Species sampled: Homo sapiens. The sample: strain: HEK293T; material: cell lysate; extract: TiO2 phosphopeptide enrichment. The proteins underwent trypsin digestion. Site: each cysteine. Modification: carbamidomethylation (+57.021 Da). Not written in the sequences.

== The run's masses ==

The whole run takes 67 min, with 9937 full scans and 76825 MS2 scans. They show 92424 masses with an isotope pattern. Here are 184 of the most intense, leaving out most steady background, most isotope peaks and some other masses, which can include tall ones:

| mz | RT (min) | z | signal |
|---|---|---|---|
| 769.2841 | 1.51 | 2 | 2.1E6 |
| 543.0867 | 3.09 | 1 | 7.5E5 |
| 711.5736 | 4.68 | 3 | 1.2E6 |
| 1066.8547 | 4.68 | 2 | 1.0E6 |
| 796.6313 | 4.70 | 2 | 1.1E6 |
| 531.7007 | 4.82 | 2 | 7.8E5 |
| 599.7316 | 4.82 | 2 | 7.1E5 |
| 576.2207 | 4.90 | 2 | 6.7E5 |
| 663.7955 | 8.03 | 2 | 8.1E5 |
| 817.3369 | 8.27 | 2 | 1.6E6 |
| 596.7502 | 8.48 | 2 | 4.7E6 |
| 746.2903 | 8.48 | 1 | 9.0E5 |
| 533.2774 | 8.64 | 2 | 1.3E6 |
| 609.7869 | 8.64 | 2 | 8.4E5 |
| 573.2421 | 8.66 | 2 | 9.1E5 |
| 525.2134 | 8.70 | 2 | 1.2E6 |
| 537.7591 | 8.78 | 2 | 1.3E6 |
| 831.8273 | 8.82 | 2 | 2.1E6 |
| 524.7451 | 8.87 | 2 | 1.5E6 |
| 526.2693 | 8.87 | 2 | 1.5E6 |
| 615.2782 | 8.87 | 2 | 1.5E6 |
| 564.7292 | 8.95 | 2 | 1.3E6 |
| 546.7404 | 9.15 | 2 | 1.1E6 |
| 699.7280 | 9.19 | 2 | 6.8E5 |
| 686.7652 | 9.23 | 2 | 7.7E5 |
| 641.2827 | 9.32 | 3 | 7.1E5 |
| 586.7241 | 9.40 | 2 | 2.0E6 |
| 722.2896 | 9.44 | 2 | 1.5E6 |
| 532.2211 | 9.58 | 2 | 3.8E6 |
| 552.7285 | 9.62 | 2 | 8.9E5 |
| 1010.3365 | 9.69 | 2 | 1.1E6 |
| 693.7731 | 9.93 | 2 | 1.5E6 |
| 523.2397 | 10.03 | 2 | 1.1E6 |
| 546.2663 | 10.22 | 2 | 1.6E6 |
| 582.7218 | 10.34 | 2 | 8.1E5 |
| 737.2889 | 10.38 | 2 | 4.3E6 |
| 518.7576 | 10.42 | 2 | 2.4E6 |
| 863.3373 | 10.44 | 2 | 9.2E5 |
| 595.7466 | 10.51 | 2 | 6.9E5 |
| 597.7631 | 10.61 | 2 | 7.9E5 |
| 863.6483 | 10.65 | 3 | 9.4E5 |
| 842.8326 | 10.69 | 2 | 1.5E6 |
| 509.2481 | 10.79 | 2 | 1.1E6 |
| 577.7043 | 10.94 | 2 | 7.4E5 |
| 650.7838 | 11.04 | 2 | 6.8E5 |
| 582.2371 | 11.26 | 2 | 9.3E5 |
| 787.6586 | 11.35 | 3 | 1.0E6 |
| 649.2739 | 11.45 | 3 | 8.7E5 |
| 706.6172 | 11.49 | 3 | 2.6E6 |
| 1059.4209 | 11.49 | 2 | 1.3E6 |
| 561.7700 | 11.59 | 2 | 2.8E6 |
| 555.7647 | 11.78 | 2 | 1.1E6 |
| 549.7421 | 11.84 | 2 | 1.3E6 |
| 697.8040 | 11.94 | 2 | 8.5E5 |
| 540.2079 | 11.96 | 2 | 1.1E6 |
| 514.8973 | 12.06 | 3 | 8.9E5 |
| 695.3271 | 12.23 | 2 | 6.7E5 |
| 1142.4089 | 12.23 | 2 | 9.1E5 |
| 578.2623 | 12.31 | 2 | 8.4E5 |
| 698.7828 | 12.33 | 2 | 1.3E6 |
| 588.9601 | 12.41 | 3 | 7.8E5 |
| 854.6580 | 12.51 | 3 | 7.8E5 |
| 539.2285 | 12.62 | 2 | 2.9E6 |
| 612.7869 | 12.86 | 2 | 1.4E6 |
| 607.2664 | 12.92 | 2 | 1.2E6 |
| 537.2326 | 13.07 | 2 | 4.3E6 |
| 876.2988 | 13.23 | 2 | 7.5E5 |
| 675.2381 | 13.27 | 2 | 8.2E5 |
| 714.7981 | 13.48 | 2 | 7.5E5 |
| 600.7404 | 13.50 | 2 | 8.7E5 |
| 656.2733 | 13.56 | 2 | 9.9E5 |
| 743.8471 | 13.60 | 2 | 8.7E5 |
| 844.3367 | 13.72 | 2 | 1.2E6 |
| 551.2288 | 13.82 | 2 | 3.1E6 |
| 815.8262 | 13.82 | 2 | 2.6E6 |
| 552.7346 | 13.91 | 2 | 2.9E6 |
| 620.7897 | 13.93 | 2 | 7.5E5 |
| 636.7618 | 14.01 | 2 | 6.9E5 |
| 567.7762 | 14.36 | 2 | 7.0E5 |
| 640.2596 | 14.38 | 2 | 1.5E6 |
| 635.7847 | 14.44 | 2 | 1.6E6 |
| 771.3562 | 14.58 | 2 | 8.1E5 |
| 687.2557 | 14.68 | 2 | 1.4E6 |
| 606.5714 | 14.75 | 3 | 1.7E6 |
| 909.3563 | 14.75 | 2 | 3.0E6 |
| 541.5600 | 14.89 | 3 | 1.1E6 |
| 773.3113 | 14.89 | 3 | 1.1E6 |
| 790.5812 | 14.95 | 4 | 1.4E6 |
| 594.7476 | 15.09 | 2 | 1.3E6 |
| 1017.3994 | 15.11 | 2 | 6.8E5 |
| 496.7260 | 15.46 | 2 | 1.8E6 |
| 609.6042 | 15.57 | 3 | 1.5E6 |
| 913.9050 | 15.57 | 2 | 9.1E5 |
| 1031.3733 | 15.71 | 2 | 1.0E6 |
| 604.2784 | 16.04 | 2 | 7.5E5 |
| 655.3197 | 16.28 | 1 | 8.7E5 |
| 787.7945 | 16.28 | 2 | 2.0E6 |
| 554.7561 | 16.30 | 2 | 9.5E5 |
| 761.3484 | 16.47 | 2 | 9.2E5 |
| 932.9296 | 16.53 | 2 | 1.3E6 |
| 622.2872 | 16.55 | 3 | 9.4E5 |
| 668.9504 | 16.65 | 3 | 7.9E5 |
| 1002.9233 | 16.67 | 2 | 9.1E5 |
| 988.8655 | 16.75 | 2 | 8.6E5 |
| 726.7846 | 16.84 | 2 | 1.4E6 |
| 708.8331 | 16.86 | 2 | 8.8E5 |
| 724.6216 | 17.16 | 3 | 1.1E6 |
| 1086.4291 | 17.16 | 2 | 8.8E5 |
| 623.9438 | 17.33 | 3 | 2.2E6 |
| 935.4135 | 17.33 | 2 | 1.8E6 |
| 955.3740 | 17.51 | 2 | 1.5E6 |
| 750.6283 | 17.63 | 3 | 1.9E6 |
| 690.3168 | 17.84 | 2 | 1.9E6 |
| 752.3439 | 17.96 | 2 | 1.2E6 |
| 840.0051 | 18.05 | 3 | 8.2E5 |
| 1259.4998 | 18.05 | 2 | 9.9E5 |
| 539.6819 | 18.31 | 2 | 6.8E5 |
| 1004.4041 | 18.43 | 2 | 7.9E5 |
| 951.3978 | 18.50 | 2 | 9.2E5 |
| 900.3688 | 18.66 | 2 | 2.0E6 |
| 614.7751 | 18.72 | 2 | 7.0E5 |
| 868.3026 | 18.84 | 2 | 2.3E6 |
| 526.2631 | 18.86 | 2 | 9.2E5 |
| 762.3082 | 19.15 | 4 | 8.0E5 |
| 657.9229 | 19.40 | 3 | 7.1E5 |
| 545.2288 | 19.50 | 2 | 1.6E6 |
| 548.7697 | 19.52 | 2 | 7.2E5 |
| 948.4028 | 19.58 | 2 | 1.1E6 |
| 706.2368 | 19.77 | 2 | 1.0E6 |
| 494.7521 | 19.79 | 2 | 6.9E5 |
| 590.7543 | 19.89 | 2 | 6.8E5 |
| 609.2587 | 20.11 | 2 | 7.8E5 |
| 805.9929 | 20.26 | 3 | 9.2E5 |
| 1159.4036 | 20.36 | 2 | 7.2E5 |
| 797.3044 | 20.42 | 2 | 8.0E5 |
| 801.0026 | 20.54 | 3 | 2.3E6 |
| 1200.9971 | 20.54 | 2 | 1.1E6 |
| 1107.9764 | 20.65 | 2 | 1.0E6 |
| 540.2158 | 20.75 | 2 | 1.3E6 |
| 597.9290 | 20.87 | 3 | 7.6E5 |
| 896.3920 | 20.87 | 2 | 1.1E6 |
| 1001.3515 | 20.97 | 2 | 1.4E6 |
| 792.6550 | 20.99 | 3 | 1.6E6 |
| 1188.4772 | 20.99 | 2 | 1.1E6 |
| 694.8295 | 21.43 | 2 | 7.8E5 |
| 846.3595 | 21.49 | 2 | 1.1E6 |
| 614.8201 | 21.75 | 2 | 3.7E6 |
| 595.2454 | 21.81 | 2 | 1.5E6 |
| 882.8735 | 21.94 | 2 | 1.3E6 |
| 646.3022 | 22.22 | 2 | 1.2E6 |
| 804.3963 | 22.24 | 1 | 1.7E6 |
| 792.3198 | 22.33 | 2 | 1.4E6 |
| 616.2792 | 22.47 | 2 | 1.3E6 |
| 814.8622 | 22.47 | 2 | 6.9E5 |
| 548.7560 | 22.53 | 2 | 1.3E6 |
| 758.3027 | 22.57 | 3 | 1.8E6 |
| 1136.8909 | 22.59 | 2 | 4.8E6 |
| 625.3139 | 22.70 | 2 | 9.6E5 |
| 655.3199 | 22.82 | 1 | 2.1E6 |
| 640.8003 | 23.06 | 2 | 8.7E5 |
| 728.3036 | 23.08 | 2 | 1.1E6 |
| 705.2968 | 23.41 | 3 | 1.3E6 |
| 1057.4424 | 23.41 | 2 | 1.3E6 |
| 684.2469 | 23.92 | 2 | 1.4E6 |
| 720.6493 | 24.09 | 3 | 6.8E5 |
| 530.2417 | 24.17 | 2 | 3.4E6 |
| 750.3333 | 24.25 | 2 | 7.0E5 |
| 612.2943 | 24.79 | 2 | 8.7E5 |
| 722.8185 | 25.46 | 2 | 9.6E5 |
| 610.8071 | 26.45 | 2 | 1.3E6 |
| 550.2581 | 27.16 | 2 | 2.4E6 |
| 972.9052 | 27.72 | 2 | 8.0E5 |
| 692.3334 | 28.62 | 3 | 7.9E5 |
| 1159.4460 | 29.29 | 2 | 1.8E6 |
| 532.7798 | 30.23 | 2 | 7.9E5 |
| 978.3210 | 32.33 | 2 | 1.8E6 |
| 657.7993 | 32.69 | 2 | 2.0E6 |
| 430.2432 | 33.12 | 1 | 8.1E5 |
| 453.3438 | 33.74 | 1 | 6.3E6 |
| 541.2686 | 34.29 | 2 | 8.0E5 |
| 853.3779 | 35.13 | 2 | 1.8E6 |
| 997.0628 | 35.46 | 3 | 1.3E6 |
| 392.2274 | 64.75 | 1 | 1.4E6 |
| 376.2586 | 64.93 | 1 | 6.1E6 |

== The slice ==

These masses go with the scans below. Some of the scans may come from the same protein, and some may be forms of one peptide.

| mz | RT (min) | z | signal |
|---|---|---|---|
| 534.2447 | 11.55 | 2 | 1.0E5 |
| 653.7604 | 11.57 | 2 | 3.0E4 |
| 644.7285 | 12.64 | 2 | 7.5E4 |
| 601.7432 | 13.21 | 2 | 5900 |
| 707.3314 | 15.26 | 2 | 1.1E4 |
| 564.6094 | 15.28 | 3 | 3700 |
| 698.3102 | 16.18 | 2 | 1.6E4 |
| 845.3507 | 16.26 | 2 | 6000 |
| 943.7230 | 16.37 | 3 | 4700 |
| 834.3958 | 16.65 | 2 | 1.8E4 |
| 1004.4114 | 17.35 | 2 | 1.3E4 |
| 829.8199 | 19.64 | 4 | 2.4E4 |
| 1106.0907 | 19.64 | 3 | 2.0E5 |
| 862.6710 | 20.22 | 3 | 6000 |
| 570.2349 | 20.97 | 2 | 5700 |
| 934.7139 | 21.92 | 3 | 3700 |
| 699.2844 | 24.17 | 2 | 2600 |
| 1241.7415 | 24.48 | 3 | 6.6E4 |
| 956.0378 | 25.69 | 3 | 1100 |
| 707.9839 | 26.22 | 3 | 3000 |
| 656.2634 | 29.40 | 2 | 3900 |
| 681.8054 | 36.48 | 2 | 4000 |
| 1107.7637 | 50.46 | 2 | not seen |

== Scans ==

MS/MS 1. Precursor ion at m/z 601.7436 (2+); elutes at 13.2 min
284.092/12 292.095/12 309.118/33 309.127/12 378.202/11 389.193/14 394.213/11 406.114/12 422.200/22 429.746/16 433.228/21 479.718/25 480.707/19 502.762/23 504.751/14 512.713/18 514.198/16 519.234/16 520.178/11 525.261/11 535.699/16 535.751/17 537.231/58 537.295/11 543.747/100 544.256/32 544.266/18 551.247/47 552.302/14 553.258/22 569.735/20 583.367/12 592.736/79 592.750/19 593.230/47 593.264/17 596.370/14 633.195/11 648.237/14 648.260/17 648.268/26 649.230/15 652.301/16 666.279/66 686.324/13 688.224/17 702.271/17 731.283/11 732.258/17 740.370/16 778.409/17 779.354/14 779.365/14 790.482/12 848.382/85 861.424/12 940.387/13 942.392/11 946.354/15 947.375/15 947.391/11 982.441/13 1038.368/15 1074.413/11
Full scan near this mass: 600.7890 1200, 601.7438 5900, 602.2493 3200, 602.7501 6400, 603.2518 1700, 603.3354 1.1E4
Top hit: QQS[Phospho]LETCEK - 0.99
Explained peaks: y4 537.231, y5 666.279, y7 946.354, y8 1074.413, y5-18 648.268, y7-98 848.382, b3-18 406.114, b4-17 520.178, b5-18 648.237, precursor-18^2+ 592.736, precursor-17^2+ 593.230

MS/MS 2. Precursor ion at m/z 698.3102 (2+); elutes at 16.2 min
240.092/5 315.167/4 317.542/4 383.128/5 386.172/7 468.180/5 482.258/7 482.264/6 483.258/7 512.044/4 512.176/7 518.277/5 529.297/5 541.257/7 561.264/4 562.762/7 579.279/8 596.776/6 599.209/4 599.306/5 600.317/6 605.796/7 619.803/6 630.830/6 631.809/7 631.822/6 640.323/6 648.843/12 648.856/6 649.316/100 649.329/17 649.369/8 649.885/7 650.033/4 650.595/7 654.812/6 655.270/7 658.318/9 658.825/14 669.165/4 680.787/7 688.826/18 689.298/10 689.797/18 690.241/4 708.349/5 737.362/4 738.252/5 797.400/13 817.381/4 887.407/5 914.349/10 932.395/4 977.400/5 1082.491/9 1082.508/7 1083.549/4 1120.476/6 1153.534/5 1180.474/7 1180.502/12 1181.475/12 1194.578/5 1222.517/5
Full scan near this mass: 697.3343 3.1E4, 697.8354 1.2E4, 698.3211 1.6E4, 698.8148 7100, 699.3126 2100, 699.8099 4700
Top hit: SKS[Phospho]SEVTDAYTK - 0.70; or SKSS[Phospho]EVTDAYTK - 0.25
Explained peaks under the best match: y4 482.258, y7 797.400, y10 1180.474, b3 383.128, b5 599.209, b8 914.349, y5-18 579.279, y10-98 1082.508, y11-98^2+ 605.796, b9-98 887.407, precursor-98^2+ 649.316, precursor-18^2+ 689.298, precursor-17^2+ 689.797, int KS[Phospho]SE 512.176

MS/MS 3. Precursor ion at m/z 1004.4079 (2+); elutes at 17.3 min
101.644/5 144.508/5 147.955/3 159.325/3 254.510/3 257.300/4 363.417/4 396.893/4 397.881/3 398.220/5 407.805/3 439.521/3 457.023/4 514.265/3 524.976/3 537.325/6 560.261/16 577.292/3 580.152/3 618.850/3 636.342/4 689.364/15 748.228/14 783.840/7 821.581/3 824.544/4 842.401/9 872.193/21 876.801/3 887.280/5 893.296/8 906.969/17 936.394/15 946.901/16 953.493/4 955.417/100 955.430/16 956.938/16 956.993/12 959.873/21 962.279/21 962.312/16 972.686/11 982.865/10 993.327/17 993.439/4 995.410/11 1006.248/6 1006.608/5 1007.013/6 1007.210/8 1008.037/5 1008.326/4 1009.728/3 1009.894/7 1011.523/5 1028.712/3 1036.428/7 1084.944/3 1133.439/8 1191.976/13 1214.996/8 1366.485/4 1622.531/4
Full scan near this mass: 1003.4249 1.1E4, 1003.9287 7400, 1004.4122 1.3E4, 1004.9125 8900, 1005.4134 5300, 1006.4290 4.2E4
Top hit: TLTDEVNS[Phospho]PDS[Phospho]DRRDK - 0.35; or T[Phospho]LTDEVNSPDS[Phospho]DRRDK - 0.15; or T[Phospho]LTDEVNS[Phospho]PDSDRRDK - 0.05
Explained peaks under the best match: y5 689.364, b5 560.261, b8-98 842.401, precursor-98^2+ 955.417, precursor-18^2+ 995.410

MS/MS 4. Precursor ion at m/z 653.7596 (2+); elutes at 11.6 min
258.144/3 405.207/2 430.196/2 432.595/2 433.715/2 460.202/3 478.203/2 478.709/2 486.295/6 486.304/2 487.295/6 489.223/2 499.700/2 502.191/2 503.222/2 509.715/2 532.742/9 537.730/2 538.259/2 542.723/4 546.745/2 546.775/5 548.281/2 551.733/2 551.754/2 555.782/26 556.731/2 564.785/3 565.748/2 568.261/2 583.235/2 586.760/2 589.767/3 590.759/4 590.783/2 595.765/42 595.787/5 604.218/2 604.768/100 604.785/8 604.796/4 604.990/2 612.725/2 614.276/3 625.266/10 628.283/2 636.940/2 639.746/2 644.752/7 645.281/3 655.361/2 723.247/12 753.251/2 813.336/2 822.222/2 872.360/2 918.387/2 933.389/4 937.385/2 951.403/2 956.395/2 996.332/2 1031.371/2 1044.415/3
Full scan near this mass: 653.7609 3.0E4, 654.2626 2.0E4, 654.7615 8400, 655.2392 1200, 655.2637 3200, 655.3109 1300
Top hit: GSS[Phospho]ERGS[Phospho]PIEK - 0.85
Explained peaks: y4 486.295, y7^2+ 433.715, b9 1031.371, y2-18 258.144, y8-18^2+ 489.223, y9-98^2+ 532.742, b7-98 723.247, b9-98 933.389, precursor-98^2+ 604.768, precursor-18^2+ 644.752

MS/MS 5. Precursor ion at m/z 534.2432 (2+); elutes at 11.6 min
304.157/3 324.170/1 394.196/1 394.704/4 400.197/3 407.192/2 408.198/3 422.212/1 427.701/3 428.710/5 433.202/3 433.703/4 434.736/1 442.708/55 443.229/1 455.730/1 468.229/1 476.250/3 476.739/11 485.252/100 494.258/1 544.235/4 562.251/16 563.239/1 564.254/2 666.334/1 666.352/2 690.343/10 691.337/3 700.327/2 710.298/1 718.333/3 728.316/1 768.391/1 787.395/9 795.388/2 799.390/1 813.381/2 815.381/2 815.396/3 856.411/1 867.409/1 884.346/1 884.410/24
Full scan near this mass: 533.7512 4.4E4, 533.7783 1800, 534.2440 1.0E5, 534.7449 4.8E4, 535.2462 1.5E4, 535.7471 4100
Top hit: IS[Phospho]PKEEER - 0.99
Explained peaks: y2 304.157, y3 433.202, y4 562.251, y5 690.343, y6 787.395, y6^2+ 394.196, y4-18 544.235, y7-98 856.411, y7-98^2+ 428.710, b6-98 666.352, b7-98 795.388, precursor-98^2+ 485.252

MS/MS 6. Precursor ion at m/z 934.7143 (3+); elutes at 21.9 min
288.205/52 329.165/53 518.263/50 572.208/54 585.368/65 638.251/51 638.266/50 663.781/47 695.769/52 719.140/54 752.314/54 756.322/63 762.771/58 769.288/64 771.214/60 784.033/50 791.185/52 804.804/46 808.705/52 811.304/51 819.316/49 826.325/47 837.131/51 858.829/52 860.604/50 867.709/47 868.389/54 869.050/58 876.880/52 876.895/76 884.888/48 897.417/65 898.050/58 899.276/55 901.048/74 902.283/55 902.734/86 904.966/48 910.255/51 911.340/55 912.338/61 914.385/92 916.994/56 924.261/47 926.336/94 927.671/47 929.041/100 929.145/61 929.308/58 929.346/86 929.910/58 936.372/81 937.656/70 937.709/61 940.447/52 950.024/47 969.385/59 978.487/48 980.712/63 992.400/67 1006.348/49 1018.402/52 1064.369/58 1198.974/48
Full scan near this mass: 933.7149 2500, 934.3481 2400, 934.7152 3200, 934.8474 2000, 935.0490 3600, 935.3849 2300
Top hit: S[Phospho]PQRAEADDPQDM[Oxidation]ACTPSGDSLETK - 0.60
Explained peaks: y16^2+ 876.880, b11^2+ 638.251, b12^2+ 695.769, b13^2+ 769.288, b14^2+ 804.804, b16-18^2+ 926.336, precursor-17^3+ 929.041

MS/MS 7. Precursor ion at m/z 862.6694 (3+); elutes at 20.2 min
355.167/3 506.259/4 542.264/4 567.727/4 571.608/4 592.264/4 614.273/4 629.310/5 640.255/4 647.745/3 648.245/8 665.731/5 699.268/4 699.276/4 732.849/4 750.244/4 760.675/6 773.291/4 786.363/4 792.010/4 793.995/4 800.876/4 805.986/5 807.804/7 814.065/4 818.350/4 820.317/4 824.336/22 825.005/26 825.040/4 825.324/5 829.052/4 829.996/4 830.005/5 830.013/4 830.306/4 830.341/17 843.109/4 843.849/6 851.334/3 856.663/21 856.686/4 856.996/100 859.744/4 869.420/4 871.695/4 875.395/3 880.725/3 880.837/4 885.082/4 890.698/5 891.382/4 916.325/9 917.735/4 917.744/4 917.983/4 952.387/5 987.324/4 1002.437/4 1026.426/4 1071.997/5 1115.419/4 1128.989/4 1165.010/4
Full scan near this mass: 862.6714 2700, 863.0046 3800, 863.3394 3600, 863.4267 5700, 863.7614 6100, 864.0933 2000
Top hit: QES[Phospho]CS[Phospho]PHHPQVLAQQGSGSS[Phospho]PK - 0.25; or QES[Phospho]CS[Phospho]PHHPQVLAQQGSGS[Phospho]SPK - 0.05; or QES[Phospho]CS[Phospho]PHHPQVLAQQGS[Phospho]GSSPK - 0.05
Explained peaks under the best match: y7 699.268, y10 1026.426, y15^2+ 800.876, y16^2+ 869.420, b13-17^2+ 807.804, precursor-98^3+ 830.005, precursor-18^3+ 856.663, precursor-17^3+ 856.996

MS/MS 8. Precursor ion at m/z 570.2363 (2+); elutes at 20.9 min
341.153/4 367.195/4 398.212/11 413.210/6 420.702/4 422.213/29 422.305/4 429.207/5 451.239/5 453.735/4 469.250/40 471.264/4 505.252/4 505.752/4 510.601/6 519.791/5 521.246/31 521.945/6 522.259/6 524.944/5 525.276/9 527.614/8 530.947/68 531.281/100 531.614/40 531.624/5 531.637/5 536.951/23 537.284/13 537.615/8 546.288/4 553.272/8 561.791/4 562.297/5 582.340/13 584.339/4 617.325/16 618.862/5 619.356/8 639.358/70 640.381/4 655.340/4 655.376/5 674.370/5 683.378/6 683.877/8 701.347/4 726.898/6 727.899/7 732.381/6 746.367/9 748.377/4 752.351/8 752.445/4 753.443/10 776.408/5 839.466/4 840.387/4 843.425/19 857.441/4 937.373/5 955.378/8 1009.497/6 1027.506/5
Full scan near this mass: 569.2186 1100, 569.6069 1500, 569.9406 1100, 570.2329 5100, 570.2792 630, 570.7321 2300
Top hit: NSS[Phospho]AFSYQR - 0.60; or NS[Phospho]SAFSYQR - 0.20
Explained peaks under the best match: y4 553.272, y7-98 840.387, y7-98^2+ 420.702, precursor-98^2+ 521.246

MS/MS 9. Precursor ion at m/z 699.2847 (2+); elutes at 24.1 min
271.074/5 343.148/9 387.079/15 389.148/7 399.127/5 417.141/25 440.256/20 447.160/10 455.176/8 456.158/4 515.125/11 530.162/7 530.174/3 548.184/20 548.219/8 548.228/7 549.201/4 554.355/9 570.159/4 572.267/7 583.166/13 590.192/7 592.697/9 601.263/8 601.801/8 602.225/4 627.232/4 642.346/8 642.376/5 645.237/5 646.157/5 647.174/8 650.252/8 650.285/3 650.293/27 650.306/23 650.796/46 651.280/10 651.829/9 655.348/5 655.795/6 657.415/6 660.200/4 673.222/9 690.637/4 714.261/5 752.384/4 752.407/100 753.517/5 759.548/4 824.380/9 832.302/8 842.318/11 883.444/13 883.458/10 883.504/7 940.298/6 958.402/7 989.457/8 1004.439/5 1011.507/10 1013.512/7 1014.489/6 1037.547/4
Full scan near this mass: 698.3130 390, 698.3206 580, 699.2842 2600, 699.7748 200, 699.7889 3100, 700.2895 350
Top hit: SS[Phospho]MEMPSQPAPR - 0.45; or S[Phospho]SMEMPSQPAPR - 0.45
Explained peaks under the best match: y4 440.256, y6 655.348, y7 752.407, y8 883.444, y10^2+ 572.267, b4 515.125, b5 646.157, b4-98 417.141, b5-98 548.184, b6-98 645.237, b8-18 940.298, precursor-98^2+ 650.293

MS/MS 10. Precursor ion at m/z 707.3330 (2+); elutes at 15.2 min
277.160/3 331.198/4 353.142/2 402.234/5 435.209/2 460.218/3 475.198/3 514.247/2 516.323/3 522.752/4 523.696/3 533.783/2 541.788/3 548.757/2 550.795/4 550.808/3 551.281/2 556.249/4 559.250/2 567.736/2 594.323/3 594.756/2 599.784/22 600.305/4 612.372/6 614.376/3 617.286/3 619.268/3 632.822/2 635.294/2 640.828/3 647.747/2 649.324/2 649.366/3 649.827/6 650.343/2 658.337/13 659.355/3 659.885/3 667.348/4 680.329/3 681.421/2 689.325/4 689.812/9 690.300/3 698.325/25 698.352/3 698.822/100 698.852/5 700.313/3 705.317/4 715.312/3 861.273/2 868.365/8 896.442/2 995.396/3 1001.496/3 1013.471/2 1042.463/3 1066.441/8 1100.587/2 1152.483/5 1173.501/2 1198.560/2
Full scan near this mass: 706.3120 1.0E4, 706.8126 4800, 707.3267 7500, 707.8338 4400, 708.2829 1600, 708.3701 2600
Top hit: QSPGHQS[Phospho]PLASPK - 0.99
Explained peaks: y3 331.198, y4 402.234, y6 612.372, y9^2+ 522.752, y11 1198.560, y11^2+ 599.784, b6 635.294, y11-98 1100.587, y11-98^2+ 550.795, b4-17 353.142, b6-18 617.286, b9-17 995.396, b10-17 1066.441, b11-18 1152.483, precursor-98^2+ 658.337, precursor-18^2+ 698.325, precursor-17^2+ 698.822

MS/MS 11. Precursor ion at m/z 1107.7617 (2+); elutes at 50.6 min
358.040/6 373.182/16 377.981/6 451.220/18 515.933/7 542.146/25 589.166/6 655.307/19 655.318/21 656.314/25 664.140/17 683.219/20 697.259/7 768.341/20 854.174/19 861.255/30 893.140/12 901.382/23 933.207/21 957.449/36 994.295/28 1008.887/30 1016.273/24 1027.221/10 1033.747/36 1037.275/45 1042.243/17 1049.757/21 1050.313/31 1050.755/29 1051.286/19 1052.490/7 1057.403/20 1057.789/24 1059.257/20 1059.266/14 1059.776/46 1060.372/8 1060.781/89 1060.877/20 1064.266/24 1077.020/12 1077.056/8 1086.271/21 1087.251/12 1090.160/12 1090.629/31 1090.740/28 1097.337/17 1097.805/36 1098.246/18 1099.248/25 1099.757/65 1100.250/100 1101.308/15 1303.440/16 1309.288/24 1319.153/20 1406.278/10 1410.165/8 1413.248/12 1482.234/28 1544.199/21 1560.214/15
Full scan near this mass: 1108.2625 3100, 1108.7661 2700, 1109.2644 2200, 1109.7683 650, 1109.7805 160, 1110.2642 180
Top hit: unassigned

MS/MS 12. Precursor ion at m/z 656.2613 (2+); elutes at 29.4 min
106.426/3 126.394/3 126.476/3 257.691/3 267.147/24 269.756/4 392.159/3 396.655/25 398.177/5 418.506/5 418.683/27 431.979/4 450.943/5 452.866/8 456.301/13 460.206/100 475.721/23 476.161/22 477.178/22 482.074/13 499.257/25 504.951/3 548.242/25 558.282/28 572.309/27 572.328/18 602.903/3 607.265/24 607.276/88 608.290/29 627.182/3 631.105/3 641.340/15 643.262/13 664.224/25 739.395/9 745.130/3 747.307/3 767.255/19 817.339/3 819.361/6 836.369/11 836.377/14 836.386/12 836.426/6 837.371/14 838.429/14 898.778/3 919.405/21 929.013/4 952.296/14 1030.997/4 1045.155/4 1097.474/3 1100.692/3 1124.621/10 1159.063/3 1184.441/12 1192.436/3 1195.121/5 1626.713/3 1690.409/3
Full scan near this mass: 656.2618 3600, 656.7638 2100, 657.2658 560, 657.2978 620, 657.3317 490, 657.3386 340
Top hit: FFT[Phospho]PS[Phospho]PDGRK - 0.98
Explained peaks: y5 572.309, y7 836.369, y7^2+ 418.683, b3 476.161, b7 952.296, y6-98 641.340, y8-98 919.405, y8-98^2+ 460.206, a2 267.147, precursor-98^2+ 607.276

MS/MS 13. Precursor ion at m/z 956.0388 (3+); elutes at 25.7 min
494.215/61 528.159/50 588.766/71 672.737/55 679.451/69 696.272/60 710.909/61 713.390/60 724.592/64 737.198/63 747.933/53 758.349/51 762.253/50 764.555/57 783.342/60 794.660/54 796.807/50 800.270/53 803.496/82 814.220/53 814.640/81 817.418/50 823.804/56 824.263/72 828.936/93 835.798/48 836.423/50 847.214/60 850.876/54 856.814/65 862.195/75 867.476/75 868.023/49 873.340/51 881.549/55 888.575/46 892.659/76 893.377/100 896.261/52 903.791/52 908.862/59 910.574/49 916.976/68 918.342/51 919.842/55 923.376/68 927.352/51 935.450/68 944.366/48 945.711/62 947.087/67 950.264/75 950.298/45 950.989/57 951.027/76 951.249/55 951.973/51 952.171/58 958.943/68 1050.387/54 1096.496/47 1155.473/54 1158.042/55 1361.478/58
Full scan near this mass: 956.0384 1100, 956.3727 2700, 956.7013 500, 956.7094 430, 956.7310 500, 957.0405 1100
Top hit: S[Phospho]PQRAEADDPQDMACT[Phospho]PSGDSLETK - 0.25; or S[Phospho]PQRAEADDPQDMACTPS[Phospho]GDSLETK - 0.15; or S[Phospho]PQRAEADDPQDMACTPSGDS[Phospho]LETK - 0.15
Explained peaks under the best match: y16^2+ 908.862, y23^3+ 868.023, b9 1050.387, b14^2+ 796.807, y11-98^2+ 588.766, b8-17 918.342, precursor-98^3+ 923.376

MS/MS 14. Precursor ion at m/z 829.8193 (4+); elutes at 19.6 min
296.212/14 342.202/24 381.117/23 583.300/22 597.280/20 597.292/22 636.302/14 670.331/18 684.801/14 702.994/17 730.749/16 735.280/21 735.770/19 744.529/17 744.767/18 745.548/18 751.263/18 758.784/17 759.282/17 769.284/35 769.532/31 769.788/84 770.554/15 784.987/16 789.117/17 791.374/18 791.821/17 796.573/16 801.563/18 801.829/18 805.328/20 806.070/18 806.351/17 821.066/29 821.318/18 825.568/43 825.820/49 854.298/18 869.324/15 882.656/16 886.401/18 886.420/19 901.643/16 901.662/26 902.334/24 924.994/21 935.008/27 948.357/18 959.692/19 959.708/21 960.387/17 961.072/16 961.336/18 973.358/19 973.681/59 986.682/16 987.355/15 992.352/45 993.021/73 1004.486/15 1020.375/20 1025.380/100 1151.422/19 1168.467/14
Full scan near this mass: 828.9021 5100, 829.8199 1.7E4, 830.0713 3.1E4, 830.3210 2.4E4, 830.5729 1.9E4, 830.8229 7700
Top hit: ELVGDTGS[Phospho]QEGDHEPS[Phospho]GSETEEDTSSSPHR - 0.15; or ELVGDTGS[Phospho]QEGDHEPSGS[Phospho]ETEEDTSSSPHR - 0.15; or ELVGDTGSQEGDHEPS[Phospho]GS[Phospho]ETEEDTSSSPHR - 0.15; or ELVGDT[Phospho]GS[Phospho]QEGDHEPSGSETEEDTSSSPHR - 0.10
Explained peaks under the best match: y5 583.300, y6 670.331, y8 886.401, y25^3+ 935.008, y26^3+ 973.358, y27^3+ 992.352, y28^3+ 1025.380, y28^4+ 769.284, b3 342.202, b21^2+ 1151.422, b6-18 597.292, b8-18 821.318, b14-18^2+ 758.784, b14-17^2+ 759.282, b19-98^2+ 987.355, precursor-98^4+ 805.328, precursor-17^4+ 825.568, y28^4+ iso1 769.532, y28^4+ iso2 769.788, precursor-17^4+ iso1 825.820

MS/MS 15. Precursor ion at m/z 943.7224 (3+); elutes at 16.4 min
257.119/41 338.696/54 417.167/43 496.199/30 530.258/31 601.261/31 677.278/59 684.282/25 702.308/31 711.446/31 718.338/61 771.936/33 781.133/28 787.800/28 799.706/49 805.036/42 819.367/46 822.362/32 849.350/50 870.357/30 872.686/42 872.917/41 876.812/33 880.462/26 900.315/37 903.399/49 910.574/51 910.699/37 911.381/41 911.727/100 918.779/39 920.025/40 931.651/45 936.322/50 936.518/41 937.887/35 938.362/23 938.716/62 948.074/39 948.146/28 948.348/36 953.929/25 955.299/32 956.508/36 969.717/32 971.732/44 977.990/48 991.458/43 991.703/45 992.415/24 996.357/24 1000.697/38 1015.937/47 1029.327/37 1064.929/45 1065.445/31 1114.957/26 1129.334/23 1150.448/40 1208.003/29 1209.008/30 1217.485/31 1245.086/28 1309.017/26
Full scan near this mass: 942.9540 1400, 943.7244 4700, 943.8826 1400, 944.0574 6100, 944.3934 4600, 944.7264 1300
Top hit: VDDSPSTSGGSSDGDQRES[Phospho]VQQEPER - 0.55
Explained peaks: y4 530.258, y13^2+ 819.367, y17^2+ 992.415, y20^2+ 1114.957, y25^3+ 910.699, b4 417.167, b6 601.261, b7 702.308, b22^2+ 1150.448, y4-17^2+ 257.119, y15-18^2+ 911.381, b5-18 496.199, b7-18 684.282

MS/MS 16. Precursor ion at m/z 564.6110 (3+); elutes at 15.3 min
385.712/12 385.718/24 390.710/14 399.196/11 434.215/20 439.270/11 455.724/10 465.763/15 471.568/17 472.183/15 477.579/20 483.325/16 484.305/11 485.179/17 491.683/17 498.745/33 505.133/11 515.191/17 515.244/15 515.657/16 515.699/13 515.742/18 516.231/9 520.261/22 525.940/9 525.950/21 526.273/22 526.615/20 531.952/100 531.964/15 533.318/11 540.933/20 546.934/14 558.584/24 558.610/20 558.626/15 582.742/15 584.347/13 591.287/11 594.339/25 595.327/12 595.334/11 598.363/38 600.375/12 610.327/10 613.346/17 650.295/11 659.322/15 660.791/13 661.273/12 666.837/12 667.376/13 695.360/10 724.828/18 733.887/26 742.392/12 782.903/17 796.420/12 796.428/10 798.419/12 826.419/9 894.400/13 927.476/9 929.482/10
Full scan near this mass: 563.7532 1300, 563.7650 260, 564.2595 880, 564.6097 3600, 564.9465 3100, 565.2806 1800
Top hit: KRPETWES[Phospho]PEKPK - 0.90
Explained peaks: y5 598.363, y7 894.400, b6 798.419, b7 927.476, b10^2+ 660.791, b11^2+ 724.828, y6-98 667.376, y7-98 796.420, y9-17^2+ 582.742, b5-18 594.339, b5-17 595.327, b6-18^2+ 390.710, b7-17^2+ 455.724, b8-98^2+ 498.745, precursor-98^3+ 531.952, precursor-18^3+ 558.610

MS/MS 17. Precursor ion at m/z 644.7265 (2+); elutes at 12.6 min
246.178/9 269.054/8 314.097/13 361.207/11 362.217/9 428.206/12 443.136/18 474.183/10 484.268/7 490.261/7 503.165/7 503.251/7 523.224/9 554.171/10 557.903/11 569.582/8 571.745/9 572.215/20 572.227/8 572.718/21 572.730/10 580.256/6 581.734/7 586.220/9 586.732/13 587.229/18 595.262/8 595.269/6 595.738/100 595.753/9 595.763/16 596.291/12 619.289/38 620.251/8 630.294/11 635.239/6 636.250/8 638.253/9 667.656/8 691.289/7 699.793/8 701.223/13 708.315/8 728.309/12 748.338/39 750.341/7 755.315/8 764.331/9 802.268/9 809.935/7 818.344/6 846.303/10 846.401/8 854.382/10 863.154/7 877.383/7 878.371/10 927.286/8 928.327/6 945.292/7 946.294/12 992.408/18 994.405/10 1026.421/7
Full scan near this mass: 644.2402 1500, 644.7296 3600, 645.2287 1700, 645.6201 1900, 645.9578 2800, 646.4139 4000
Top hit: S[Phospho]EDEEEEDVK - 0.99
Explained peaks: y2 246.178, y3 361.207, y5 619.289, y6 748.338, y7 877.383, y8 992.408, b3-98 314.097, b4-98 443.136, b6-98 701.223, b8-98 945.292, a2 269.054, precursor-98^2+ 595.738, int EDEE 503.165

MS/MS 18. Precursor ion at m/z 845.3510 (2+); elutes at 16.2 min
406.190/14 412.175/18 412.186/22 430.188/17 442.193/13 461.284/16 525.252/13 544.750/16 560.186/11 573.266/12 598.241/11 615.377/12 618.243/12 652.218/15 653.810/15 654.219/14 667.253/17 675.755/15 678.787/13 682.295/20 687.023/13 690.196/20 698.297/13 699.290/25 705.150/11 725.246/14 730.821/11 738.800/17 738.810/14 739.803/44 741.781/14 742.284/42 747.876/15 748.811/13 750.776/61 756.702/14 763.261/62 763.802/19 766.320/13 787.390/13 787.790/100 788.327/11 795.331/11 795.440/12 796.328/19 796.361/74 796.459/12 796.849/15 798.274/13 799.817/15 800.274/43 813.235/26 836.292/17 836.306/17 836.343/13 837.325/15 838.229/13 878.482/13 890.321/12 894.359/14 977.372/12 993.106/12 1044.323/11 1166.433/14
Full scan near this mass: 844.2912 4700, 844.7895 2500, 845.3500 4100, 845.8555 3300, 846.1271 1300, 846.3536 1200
Top hit: GGDSIGET[Phospho]PT[Phospho]PGASKR - 0.65; or GGDSIGET[Phospho]PTPGAS[Phospho]KR - 0.10; or GGDS[Phospho]IGETPT[Phospho]PGASKR - 0.10
Explained peaks under the best match: y4 461.284, y7 796.361, y13^2+ 730.821, y14^2+ 788.327, b5 430.188, y8-98 795.440, y12-17^2+ 678.787, b5-18 412.186, b7-18 598.241, b8-98 699.290, b10-98 977.372, precursor-18^2+ 836.343

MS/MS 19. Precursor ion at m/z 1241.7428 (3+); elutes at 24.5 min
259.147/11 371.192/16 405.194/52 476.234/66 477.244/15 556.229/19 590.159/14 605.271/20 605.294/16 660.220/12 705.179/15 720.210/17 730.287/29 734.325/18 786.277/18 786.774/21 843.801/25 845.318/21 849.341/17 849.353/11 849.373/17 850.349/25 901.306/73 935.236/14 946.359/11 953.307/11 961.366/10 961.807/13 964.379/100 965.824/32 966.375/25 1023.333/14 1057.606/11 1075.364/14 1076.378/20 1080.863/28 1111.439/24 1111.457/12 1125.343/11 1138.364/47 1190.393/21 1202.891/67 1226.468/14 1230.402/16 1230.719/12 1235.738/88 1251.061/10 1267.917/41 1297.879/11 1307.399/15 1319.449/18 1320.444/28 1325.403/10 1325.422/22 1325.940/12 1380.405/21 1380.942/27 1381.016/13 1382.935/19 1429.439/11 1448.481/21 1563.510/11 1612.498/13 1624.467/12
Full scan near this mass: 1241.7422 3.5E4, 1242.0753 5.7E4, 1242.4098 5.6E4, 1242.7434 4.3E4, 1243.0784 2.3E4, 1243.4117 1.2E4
Top hit: LAADEDDDDDDEEDDDEDDDDDDFDDEEAEEK - 0.99
Explained peaks: y3 405.194, y4 476.234, y5 605.271, y6 734.325, y7 849.353, y8 964.379, y9 1111.439, y9^2+ 556.229, y10 1226.468, y13^2+ 786.277, y14^2+ 843.801, y15^2+ 901.306, y16^2+ 965.824, y17^2+ 1023.333, y18^2+ 1080.863, y19^2+ 1138.364, y20^2+ 1202.891, y27^2+ 1612.498, b4 371.192, b7 730.287, b8 845.318, b10 1075.364, b11 1190.393, b12 1319.449, b13 1448.481, b14 1563.510, y8-18 946.359, precursor-18^3+ 1235.738, y13^2+ iso1 786.774, b12 iso1 1320.444

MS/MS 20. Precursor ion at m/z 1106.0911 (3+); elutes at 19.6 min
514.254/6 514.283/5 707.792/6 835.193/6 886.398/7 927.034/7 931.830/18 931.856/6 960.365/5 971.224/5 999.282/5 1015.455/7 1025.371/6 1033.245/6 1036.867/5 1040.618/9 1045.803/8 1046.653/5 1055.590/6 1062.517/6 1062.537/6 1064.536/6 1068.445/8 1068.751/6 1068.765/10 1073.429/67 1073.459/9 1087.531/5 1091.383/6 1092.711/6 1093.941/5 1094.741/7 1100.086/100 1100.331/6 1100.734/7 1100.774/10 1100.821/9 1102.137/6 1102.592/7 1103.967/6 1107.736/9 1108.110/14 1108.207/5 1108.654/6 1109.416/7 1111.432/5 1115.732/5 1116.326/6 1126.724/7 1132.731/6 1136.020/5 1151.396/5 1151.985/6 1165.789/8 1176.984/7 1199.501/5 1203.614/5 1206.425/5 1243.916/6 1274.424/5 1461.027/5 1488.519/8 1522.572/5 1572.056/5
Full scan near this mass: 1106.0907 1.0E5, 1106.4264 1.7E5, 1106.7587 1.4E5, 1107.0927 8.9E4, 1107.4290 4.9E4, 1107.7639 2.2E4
Top hit: ELVGDTGSQEGDHEPS[Phospho]GS[Phospho]ETEEDTSSSPHR - 0.15; or ELVGDTGSQEGDHEPSGS[Phospho]ET[Phospho]EEDTSSSPHR - 0.10; or ELVGDTGSQEGDHEPS[Phospho]GSET[Phospho]EEDTSSSPHR - 0.05; or ELVGDTGSQEGDHEPSGSETEEDTS[Phospho]SS[Phospho]PHR - 0.05
Explained peaks under the best match: y8 886.398, y9 1015.455, y16^2+ 931.830, y28^3+ 1025.371, b5 514.254, b11 1073.459, b21^2+ 1151.396, y21-18^2+ 1206.425, b29-98^2+ 1522.572, precursor-98^3+ 1073.429, precursor-18^3+ 1100.086

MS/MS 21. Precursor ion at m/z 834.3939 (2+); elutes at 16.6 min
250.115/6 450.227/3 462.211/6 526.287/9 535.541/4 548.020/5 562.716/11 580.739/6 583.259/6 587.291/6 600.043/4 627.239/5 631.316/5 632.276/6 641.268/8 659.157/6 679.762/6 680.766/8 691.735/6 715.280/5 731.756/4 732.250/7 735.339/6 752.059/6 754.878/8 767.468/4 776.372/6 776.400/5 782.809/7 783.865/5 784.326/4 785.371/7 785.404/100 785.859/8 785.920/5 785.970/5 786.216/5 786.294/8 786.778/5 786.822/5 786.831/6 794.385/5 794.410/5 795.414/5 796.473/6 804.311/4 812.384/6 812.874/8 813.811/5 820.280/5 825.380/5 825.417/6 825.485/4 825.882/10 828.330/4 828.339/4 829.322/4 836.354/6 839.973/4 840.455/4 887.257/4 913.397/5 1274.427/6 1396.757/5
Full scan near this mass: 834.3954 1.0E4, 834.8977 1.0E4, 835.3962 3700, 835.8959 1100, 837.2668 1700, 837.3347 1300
Top hit: TPVVESARPNS[Phospho]TSSR - 0.55; or TPVVESARPNSTS[Phospho]SR - 0.15; or TPVVESARPNSTSS[Phospho]R - 0.10; or TPVVESARPNST[Phospho]SSR - 0.05
Explained peaks under the best match: y4 450.227, y7 828.330, y13^2+ 735.339, y14^2+ 783.865, b5 526.287, b8 840.455, precursor-98^2+ 785.404, precursor-18^2+ 825.380, precursor-17^2+ 825.882

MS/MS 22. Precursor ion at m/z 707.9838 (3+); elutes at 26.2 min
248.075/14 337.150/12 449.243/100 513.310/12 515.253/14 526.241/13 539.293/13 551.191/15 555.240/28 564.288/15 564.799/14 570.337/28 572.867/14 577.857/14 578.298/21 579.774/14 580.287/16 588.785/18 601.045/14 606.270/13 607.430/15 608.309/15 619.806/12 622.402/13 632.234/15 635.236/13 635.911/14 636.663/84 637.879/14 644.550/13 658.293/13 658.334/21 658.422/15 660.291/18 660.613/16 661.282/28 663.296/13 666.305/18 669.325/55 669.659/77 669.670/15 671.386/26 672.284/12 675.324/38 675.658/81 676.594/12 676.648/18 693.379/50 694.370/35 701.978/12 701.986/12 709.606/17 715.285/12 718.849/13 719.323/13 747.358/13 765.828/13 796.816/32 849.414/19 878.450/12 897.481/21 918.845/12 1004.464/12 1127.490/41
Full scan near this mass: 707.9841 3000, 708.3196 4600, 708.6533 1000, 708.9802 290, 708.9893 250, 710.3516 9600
Top hit: ASAGHVAVSS[Phospho]PT[Phospho]PETGPLQR - 0.65; or ASAGHVAVS[Phospho]SPT[Phospho]PETGPLQR - 0.15; or ASAGHVAVS[Phospho]S[Phospho]PTPETGPLQR - 0.10
Explained peaks under the best match: y4 513.310, y5 570.337, y6 671.386, y8 897.481, y8^2+ 449.243, y12^2+ 715.285, b8 693.379, y10-98^2+ 539.293, y10-17^2+ 579.774, y12-98^2+ 666.305, b10-98 849.414, b12-98 1127.490, precursor-98^3+ 675.324, precursor-18^3+ 701.978, precursor-98^3+ iso1 675.658

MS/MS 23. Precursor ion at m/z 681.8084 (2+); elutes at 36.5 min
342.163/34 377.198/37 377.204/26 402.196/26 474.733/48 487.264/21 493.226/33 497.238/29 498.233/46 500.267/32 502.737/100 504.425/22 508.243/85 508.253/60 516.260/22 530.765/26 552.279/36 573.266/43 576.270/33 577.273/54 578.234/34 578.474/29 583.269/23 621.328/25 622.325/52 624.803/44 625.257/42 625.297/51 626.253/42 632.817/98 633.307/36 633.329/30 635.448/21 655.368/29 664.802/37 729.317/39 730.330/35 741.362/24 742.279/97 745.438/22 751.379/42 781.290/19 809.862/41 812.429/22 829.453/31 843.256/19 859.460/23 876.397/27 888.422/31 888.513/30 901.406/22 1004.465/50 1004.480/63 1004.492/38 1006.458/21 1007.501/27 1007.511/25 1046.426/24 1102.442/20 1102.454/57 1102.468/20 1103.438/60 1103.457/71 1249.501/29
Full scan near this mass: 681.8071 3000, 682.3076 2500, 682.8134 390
Top hit: LFGS[Phospho]QEIMTEK - 0.99
Explained peaks: y3 377.204, y4 508.243, y5 621.328, y9 1102.454, y10 1249.501, y10^2+ 625.257, b6 742.279, y9-98 1004.465, y9-98^2+ 502.737, y10-98^2+ 576.270, b8-98 888.422, precursor-98^2+ 632.817, y9 iso1 1103.457

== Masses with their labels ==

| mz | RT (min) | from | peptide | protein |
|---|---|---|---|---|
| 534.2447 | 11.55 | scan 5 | IS[Phospho]PKEEER | PPP1R12A |
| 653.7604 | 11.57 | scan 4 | GSS[Phospho]ERGS[Phospho]PIEK | TRPS1 |
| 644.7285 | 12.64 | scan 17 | S[Phospho]EDEEEEDVK | NPM1 |
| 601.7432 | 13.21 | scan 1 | QQS[Phospho]LETCEK | ARHGAP11A |
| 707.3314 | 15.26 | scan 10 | QSPGHQS[Phospho]PLASPK | ZNF687 |
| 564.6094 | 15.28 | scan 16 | KRPETWES[Phospho]PEKPK | ZNF318 |
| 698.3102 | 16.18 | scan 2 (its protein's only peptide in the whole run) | SKS[Phospho]SEVTDAYTK (site uncertain) | ANKRD12 (rests on one peptide) |
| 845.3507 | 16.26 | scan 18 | GGDSIGET[Phospho]PT[Phospho]PGASKR (site uncertain) | SF3B1 |
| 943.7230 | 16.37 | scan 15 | VDDSPSTSGGSSDGDQRES[Phospho]VQQEPER (uncertain) | UBE2E2, if the peptide is right |
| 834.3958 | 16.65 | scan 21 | TPVVESARPNS[Phospho]TSSR (site uncertain) | AUTS2 |
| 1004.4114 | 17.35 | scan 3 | TLTDEVNS[Phospho]PDS[Phospho]DRRDK (only a guess) | SMARCC2, if the peptide is right |
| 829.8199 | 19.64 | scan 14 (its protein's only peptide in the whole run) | ELVGDTGS[Phospho]QEGDHEPS[Phospho]GSETEEDTSSSPHR (only a guess) | SMIM13, if the peptide is right (rests on one peptide) |
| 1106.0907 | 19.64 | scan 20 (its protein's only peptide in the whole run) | ELVGDTGSQEGDHEPS[Phospho]GS[Phospho]ETEEDTSSSPHR (only a guess) | SMIM13, if the peptide is right (rests on one peptide) |
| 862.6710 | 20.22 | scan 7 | QES[Phospho]CS[Phospho]PHHPQVLAQQGSGSS[Phospho]PK (only a guess) | ZNF687, if the peptide is right |
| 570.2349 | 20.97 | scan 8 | NSS[Phospho]AFSYQR (uncertain) | NCAPD3, if the peptide is right |
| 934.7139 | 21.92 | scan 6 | S[Phospho]PQRAEADDPQDM[Oxidation]ACTPSGDSLETK (uncertain) | TRPS1, if the peptide is right |
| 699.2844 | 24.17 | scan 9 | SS[Phospho]MEMPSQPAPR (site uncertain) | USP28 |
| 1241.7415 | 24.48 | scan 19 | LAADEDDDDDDEEDDDEDDDDDDFDDEEAEEK | NPM1 |
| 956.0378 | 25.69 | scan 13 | S[Phospho]PQRAEADDPQDMACT[Phospho]PSGDSLETK (only a guess) | TRPS1, if the peptide is right |
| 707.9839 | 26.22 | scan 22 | ASAGHVAVSS[Phospho]PT[Phospho]PETGPLQR (site uncertain) | NCAPD3 |
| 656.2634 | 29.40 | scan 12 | FFT[Phospho]PS[Phospho]PDGRK | KAT6A |
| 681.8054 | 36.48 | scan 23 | LFGS[Phospho]QEIMTEK | KAT6A |
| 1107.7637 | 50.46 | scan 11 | no label | - |

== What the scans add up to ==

- Scans 12 and 23: 2 peptides of Histone acetyltransferase KAT6A (KAT6A, Q92794). These scans cover residues 416-425 and 470-480 of its 2004 residues.
- Scans 17 and 19: 2 peptides of Nucleophosmin (NPM1, P06748). These scans cover residues 125-134 and 158-189 of its 294 residues.